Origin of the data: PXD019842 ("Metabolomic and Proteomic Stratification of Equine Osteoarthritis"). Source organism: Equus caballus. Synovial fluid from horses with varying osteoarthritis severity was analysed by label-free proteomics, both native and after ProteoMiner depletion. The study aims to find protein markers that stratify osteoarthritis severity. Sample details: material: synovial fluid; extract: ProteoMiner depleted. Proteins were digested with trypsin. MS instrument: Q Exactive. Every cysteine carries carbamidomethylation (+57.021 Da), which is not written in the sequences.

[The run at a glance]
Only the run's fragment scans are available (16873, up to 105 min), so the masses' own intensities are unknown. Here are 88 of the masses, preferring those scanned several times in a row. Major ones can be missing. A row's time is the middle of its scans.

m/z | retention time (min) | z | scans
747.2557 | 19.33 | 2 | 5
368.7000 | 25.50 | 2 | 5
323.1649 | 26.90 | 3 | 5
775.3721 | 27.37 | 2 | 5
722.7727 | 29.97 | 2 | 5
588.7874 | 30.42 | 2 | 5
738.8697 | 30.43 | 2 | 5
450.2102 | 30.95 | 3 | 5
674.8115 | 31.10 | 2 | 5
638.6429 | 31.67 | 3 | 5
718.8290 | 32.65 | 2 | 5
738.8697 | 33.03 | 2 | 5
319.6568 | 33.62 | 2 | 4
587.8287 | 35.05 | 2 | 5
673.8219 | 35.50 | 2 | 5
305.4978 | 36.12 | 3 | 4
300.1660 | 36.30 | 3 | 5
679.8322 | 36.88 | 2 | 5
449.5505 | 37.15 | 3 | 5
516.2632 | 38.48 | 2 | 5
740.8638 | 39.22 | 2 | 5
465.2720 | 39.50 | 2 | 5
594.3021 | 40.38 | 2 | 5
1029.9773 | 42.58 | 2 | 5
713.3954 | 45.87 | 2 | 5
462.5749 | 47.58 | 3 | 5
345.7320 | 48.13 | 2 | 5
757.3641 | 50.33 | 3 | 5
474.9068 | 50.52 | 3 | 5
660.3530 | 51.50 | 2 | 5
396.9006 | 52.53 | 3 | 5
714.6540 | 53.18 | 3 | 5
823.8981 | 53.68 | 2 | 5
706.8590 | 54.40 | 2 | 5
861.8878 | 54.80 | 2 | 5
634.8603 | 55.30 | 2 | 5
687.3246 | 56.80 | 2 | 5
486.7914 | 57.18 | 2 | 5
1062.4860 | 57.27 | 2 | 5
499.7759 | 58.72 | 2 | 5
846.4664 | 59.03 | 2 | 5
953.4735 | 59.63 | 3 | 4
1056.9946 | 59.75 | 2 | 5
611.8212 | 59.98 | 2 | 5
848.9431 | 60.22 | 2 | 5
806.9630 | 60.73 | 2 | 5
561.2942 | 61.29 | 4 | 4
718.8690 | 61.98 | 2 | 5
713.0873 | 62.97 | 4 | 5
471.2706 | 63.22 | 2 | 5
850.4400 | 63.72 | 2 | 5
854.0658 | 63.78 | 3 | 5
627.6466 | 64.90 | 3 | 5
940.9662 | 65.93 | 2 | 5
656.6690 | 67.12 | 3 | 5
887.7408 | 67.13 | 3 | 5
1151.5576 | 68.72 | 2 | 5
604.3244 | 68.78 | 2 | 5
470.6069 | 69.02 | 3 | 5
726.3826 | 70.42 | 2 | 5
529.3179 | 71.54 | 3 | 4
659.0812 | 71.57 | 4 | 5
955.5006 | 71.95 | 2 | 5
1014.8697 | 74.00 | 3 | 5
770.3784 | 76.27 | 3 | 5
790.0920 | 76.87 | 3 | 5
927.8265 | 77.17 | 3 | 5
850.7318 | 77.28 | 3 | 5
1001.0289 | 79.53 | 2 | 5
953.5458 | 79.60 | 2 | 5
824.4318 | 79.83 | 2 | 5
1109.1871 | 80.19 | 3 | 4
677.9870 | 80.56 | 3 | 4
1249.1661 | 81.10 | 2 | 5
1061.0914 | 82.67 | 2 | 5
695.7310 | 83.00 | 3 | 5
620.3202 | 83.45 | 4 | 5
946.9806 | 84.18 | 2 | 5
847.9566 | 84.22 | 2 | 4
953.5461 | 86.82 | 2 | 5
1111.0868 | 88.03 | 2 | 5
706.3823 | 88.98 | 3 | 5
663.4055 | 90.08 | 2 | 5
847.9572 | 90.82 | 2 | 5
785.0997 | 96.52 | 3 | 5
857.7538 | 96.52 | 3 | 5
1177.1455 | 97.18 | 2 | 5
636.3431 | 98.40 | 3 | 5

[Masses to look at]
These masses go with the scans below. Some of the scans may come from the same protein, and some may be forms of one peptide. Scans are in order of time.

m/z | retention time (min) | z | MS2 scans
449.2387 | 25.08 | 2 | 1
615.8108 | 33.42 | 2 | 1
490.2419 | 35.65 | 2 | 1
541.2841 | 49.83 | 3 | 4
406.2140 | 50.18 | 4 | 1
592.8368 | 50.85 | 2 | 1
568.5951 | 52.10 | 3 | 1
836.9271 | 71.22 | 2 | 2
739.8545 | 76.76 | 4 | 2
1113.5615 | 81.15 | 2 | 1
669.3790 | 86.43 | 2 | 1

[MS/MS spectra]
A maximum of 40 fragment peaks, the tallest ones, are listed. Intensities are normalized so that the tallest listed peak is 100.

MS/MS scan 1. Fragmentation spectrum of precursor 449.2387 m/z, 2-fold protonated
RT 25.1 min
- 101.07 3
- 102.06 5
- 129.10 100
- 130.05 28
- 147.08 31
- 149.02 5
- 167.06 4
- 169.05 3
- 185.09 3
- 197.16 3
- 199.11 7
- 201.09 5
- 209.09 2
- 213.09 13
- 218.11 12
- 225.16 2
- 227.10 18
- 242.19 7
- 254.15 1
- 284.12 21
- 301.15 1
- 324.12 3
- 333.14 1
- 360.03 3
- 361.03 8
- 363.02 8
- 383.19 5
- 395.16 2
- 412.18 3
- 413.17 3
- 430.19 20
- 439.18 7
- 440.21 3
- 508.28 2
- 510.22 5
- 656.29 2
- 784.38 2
Assignments:
ion	m/z
imm(Q)	101.07
imm(E)	102.06
y1-NH3+	130.05
y1+	147.08
y2-NH3+	201.09
y2+	218.11
b2-NH3+	225.16
b2+	242.19
int(PDA)	284.12
y3+	333.14
y4-H2O+	412.18
y4-NH3+	413.17
y4+	430.19
int(PEPD)	439.18
int(PEPDA)	510.22
y6+	656.29
y7+	784.38
Best candidate: LKPEPDAQ
Certainty: 99%
Source protein: Albumin (ALB, P35747)

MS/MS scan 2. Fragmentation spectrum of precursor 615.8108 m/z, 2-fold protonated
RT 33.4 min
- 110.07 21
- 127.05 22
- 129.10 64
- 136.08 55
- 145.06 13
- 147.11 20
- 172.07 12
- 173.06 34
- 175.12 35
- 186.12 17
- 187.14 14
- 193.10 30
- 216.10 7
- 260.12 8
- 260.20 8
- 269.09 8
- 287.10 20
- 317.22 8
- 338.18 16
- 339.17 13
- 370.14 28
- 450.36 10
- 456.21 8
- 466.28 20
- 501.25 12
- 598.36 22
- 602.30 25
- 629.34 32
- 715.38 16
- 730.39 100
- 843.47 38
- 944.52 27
Assignments:
ion	m/z
y1-H2O+	129.10
imm(Y)	136.08
a2+	145.06
y1+	147.11
int(GN)	172.07
b2+	173.06
int(NT)	216.10
b3-H2O+	269.09
b3+	287.10
b4-H2O+	370.14
y3+	466.28
y4+	629.34
y5+	730.39
y6+	843.47
y7+	944.52
Best candidate: DGNTLTYYRK
Certainty: 99%
Source protein: Complement component C9 (C9, P48770)

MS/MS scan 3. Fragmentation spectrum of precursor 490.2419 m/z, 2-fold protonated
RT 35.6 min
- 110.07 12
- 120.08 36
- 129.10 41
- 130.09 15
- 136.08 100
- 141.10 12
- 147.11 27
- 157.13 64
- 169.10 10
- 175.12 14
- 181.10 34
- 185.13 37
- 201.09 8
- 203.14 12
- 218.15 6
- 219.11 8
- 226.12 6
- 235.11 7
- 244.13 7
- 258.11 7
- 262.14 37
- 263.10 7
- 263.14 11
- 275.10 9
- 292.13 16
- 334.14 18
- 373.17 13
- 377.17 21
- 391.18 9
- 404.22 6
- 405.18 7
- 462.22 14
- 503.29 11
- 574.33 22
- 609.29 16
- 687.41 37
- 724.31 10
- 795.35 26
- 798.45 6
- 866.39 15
Assignments:
ion	m/z
imm(F)	120.08
y1-H2O+	129.10
y1-NH3+	130.09
y1+	147.11
a2+	157.13
b2+	185.13
int(AE)	201.09
int(FA)	219.11
int(DF-CO)	235.11
y2-H2O+	244.13
int(AAD)	258.11
y2+	262.14
int(DF)	263.10
int(ADF)	334.14
y3-H2O+	373.17
y3+	391.18
int(AADF)	405.18
y4+	462.22
y5+	609.29
y6+	724.31
y7+	795.35
y8+	866.39
Best candidate: LAADFAEDK
Certainty: 99%
Source protein: Albumin (ALB, P35747)

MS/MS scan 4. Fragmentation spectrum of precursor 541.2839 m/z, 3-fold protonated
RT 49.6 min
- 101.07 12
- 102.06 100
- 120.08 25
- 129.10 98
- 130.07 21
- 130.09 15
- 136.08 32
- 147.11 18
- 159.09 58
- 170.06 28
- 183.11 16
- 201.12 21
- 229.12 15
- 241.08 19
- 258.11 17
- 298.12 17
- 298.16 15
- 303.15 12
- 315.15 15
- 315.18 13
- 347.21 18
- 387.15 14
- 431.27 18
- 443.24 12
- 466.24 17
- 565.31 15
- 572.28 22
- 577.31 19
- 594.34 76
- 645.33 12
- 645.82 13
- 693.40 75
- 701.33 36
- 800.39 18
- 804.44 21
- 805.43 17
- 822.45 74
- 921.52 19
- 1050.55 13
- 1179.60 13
Assignments:
ion	m/z
imm(Q)	101.07
imm(E)	102.06
y1-H2O+	129.10
y1-NH3+	130.09
imm(Y)	136.08
y1+	147.11
imm(W)	159.09
int(EV-CO)	201.12
int(EV)	229.12
int(QE)	258.11
b2-NH3+	298.16
int(WQ)	315.15
b2+	315.18
y5++	347.21
int(QEE)	387.15
y3+	431.27
b3+	443.24
b4+	572.28
y4-NH3+	577.31
y4+	594.34
y10-H2O++	645.33
y10-NH3++	645.82
y5+	693.40
b5+	701.33
b6+	800.39
y6-H2O+	804.44
y6-NH3+	805.43
y6+	822.45
y7+	921.52
y8+	1050.55
y9+	1179.60
Best candidate: KWQEEVEVYRQK
Certainty: 99%
Source protein: Apolipoprotein A-I (APOA1, A0A9L0RR06)

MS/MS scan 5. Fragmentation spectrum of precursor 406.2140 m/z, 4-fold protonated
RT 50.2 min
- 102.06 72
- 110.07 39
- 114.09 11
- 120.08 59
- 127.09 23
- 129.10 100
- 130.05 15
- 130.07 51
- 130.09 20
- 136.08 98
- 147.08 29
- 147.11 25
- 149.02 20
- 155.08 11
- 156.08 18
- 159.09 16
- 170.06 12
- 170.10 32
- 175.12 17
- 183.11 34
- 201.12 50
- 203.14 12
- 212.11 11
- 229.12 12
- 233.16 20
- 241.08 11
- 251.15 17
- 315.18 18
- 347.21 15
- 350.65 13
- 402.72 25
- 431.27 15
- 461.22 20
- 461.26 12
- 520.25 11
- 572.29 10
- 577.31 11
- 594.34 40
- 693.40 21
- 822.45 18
The same neutral mass as scan 4, in a different charge state. Recurring here: scan 4's b2+, b4+, y1+, y3+, y4+, y5+, y5++ and y6+.
Assignments:
ion	m/z
imm(E)	102.06
y1-H2O+	129.10
y1-NH3+	130.09
imm(Y)	136.08
y1+	147.11
imm(W)	159.09
b2+	315.18
y5++	347.21
y6-H2O++	402.72
y3+	431.27
y7++	461.26
b4+	572.29
y4-NH3+	577.31
y4+	594.34
y5+	693.40
y6+	822.45
Best candidate: KWQEEVEVYRQK
Certainty: 99%
Source protein: Apolipoprotein A-I (APOA1, A0A9L0RR06)

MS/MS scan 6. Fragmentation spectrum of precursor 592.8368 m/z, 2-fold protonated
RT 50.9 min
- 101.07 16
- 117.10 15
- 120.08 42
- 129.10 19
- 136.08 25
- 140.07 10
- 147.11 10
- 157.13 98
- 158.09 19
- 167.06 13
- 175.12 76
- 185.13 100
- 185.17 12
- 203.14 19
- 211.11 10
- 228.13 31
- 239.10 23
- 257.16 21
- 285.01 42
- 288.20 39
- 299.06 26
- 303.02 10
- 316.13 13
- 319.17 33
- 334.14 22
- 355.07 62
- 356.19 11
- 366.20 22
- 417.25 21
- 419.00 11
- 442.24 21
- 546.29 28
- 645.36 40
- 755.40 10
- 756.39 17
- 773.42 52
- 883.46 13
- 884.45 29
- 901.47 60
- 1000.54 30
Assignments:
ion	m/z
imm(Q)	101.07
a2+	157.13
y1-NH3+	158.09
y1+	175.12
b2+	185.13
int(VQ)	228.13
y2+	288.20
int(VQQ)	356.19
y3+	417.25
y7-H2O++	442.24
y4+	546.29
y5+	645.36
y6-H2O+	755.40
y6-NH3+	756.39
y6+	773.42
y7-H2O+	883.46
y7-NH3+	884.45
y7+	901.47
y8+	1000.54
Best candidate: ALVQQVEELR
Certainty: 99%
Source protein: Apolipoprotein A-IV (APOA4, A0A5F5PEE6)

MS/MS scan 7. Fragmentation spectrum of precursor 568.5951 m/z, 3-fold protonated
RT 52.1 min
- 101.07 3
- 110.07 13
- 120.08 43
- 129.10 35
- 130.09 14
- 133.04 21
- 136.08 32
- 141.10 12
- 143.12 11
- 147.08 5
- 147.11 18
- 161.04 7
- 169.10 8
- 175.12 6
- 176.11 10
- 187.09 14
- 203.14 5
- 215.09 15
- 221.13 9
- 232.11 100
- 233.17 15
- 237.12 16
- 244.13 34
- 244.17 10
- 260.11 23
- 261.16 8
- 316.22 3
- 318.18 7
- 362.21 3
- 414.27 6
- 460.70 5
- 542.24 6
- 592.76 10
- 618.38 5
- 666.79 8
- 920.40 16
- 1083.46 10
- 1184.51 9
Assignments:
ion	m/z
imm(F)	120.08
y1-H2O+	129.10
y1-NH3+	130.09
a1+	133.04
imm(Y)	136.08
y1+	147.11
a2+	232.11
y2-NH3+	244.13
b2+	260.11
y2+	261.16
y3+	318.18
int(LFT)	362.21
y9++	460.70
y10++	542.24
y11++	592.76
y9+	920.40
y10+	1083.46
y11+	1184.51
Best candidate: CVLFTYGGCRGN(+0.98)GNK
Certainty: 90%
Source protein: Protein AMBP (AMBP, A0A5F5PEG5)

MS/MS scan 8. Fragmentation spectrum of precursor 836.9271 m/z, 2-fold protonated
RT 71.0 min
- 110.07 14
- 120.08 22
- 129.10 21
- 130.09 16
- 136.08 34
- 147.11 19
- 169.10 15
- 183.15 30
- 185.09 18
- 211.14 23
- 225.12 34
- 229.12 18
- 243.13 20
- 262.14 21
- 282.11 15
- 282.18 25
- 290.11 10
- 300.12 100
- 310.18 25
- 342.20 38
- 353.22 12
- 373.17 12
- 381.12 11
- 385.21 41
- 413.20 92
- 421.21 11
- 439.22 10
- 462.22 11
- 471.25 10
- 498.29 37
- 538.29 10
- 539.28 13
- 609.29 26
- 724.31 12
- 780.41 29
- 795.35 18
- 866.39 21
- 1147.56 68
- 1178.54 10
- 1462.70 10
Compared with scan 3, the neutral mass is about 693.37 Da heavier. Recurring here: that scan's y1+, y2+, y4+, y5+, y6+, y7+ and y8+.
Assignments:
ion	m/z
imm(F)	120.08
y1-H2O+	129.10
y1-NH3+	130.09
y1+	147.11
int(PA)	169.10
a2+	183.15
int(PS)	185.09
b2+	211.14
int(DL)	229.12
y2+	262.14
int(PSD-H2O)	282.11
int(LPA)	282.18
int(PSD)	300.12
int(PALA)	353.22
y3-H2O+	373.17
a4+	385.21
b4+	413.20
y4+	462.22
int(PALAAD)	539.28
y5+	609.29
y6+	724.31
y7+	795.35
y8+	866.39
y11+	1147.56
y14+	1462.70
Best candidate: LPSDLPALAADFAEDK
Certainty: 99%
Source protein: Albumin (ALB, P35747)

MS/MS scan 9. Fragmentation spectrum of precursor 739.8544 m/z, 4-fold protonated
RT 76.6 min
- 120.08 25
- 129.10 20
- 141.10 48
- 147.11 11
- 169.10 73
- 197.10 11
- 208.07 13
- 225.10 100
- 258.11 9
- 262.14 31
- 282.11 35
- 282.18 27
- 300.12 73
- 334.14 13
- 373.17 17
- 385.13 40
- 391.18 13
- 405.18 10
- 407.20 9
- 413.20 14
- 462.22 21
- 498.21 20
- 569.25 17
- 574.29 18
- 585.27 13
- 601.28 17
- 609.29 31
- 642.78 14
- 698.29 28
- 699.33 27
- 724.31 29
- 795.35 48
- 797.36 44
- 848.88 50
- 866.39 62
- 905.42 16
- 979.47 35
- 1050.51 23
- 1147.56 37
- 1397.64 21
Relative to scan 8, the neutral mass is about 1283.55 Da heavier. The peaks in common include scan 8's y1+, y2+, y4+, y5+, y6+, y7+, y8+ and y11+.
Assignments:
ion	m/z
imm(F)	120.08
y1-H2O+	129.10
int(PA-CO)	141.10
y1+	147.11
int(PA)	169.10
a2+	197.10
b2+	225.10
int(AAD)	258.11
y2+	262.14
int(PSD-H2O)	282.11
int(LPA)	282.18
int(PSD)	300.12
int(ADF)	334.14
y3-H2O+	373.17
b3+	385.13
y3+	391.18
int(AADF)	405.18
int(DLPS)	413.20
y4+	462.22
b4+	498.21
b5+	569.25
y11++	574.29
b10++	585.27
y5+	609.29
b11++	642.78
b6+	698.29
b12++	699.33
y6+	724.31
y7+	795.35
b7+	797.36
b15++	848.88
y8+	866.39
b16++	905.42
y9+	979.47
y10+	1050.51
y11+	1147.56
b12+	1397.64
Best candidate: SHCIAEVKEDDLPSDLPALAADFAEDK
Certainty: 99%
Source protein: Albumin (ALB, P35747)

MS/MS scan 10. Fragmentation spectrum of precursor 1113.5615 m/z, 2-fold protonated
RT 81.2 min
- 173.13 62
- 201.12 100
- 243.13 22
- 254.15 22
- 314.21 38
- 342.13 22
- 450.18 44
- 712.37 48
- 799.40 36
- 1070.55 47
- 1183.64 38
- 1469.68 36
Assignments:
ion	m/z
a2+	173.13
b2+	201.12
int(LE)	243.13
b3+	314.21
int(PED)	342.13
y6+	712.37
y7+	799.40
y10+	1070.55
y11+	1183.64
Best candidate: SLLEPEDCVISALSPYFGTK
Certainty: 90%
Source protein: Multiple inositol polyphosphate phosphatase 1 (MINPP1, A0A9L0TIY7)

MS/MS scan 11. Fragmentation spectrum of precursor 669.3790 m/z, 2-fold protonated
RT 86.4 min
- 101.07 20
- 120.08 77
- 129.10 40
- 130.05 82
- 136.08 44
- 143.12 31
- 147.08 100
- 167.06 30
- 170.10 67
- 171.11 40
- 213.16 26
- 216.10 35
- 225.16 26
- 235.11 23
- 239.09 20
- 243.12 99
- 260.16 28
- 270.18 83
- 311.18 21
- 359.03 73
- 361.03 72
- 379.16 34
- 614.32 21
Assignments: none made
Best candidate: unassigned

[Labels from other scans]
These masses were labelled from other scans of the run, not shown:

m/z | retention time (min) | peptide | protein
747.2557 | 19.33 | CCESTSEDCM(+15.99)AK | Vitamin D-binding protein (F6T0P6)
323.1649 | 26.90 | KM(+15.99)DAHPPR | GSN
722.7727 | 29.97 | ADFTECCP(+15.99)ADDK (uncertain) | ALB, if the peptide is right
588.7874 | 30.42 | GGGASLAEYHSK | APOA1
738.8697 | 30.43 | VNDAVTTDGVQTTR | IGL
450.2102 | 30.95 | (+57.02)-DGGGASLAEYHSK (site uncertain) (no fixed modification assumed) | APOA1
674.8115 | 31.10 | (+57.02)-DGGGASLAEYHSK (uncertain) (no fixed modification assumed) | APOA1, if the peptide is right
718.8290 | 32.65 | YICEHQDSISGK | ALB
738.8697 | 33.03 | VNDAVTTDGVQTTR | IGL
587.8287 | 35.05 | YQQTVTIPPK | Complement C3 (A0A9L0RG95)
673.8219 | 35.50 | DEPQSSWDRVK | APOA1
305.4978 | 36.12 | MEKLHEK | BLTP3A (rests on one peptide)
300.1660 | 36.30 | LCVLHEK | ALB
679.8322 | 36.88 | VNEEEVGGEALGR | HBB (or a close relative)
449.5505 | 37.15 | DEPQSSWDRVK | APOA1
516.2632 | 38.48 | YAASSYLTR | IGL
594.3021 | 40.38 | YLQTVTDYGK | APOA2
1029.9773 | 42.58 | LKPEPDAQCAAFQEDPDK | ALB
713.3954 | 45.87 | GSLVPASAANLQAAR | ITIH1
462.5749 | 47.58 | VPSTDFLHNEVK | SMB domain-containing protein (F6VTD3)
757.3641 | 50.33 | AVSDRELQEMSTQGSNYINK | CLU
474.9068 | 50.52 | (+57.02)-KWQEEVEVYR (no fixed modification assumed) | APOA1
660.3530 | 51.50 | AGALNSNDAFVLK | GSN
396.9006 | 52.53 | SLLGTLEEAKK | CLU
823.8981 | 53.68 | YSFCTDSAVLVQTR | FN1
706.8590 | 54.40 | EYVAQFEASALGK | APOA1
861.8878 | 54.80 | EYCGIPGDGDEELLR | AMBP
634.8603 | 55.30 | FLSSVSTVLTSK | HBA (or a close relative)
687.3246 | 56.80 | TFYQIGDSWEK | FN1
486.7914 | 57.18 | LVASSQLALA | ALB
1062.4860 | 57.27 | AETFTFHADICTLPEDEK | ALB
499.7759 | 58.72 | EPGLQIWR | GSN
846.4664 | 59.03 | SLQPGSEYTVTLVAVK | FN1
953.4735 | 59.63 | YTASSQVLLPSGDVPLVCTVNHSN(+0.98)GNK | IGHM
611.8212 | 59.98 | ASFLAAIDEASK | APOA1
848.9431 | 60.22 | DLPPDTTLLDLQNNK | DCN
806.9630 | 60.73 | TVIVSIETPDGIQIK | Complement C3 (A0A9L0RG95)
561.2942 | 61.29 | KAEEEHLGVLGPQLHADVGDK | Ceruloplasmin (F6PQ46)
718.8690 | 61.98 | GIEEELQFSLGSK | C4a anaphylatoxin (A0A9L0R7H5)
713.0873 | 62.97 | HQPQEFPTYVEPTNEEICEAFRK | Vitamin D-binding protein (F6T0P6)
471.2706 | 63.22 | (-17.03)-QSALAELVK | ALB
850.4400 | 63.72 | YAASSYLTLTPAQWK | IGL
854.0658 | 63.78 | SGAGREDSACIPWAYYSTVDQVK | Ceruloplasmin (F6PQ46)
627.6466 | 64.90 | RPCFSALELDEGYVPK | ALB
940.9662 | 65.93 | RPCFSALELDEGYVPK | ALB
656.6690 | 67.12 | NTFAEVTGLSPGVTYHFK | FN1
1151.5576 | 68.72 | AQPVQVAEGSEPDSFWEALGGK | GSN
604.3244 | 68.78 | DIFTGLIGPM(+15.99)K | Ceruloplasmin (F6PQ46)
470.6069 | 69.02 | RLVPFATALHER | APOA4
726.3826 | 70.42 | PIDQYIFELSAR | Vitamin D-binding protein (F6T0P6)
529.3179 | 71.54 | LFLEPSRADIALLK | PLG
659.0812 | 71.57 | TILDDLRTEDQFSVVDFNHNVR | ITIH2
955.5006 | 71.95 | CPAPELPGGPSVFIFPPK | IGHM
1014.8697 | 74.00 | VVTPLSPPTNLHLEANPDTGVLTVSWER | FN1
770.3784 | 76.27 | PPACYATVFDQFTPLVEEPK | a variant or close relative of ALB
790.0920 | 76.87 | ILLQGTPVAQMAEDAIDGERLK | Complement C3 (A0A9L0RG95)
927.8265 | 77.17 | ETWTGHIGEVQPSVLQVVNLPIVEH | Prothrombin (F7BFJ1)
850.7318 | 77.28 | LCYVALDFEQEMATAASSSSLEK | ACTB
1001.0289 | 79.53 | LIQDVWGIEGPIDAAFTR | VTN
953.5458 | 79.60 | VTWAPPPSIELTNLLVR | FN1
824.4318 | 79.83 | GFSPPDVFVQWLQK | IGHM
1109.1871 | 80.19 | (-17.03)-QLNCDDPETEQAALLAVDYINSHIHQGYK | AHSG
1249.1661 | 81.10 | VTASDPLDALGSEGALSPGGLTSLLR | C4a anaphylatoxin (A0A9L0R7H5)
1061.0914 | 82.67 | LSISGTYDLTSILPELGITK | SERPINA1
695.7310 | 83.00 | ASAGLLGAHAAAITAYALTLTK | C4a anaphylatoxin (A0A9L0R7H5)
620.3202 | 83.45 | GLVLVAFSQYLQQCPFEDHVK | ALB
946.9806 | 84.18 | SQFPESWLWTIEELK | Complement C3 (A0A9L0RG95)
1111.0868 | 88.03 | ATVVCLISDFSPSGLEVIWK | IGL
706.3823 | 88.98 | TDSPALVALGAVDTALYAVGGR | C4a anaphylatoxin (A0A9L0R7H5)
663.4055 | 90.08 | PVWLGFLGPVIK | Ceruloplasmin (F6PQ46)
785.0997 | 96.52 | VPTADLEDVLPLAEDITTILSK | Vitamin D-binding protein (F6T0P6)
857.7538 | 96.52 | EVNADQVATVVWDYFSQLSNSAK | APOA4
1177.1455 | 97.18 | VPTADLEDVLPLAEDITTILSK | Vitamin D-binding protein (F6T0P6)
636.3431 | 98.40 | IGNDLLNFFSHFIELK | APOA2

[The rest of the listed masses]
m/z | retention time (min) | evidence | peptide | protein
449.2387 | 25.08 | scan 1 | LKPEPDAQ | ALB
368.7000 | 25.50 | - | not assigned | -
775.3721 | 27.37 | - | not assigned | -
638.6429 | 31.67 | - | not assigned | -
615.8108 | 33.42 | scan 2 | DGNTLTYYRK | C9
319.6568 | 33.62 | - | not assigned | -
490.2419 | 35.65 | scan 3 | LAADFAEDK | ALB
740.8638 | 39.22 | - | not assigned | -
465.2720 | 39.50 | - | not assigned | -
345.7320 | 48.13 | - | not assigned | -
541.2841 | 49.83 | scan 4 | KWQEEVEVYRQK | APOA1
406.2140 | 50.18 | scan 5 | KWQEEVEVYRQK | APOA1
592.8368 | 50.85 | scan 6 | ALVQQVEELR | APOA4
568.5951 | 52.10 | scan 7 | CVLFTYGGCRGN(+0.98)GNK | AMBP
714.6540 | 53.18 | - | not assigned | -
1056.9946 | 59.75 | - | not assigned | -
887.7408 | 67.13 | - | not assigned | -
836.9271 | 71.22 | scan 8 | LPSDLPALAADFAEDK | ALB
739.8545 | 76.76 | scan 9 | SHCIAEVKEDDLPSDLPALAADFAEDK | ALB
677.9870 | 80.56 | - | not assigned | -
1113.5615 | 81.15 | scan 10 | SLLEPEDCVISALSPYFGTK | MINPP1
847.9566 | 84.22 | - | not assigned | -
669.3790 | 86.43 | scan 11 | not assigned | -
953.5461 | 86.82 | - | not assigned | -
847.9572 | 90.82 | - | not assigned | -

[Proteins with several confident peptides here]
- Scans 1, 3, 8 and 9: 4 peptides of Albumin (ALB, P35747). These scans cover residues 139-146 and 310-336 of its 607 residues.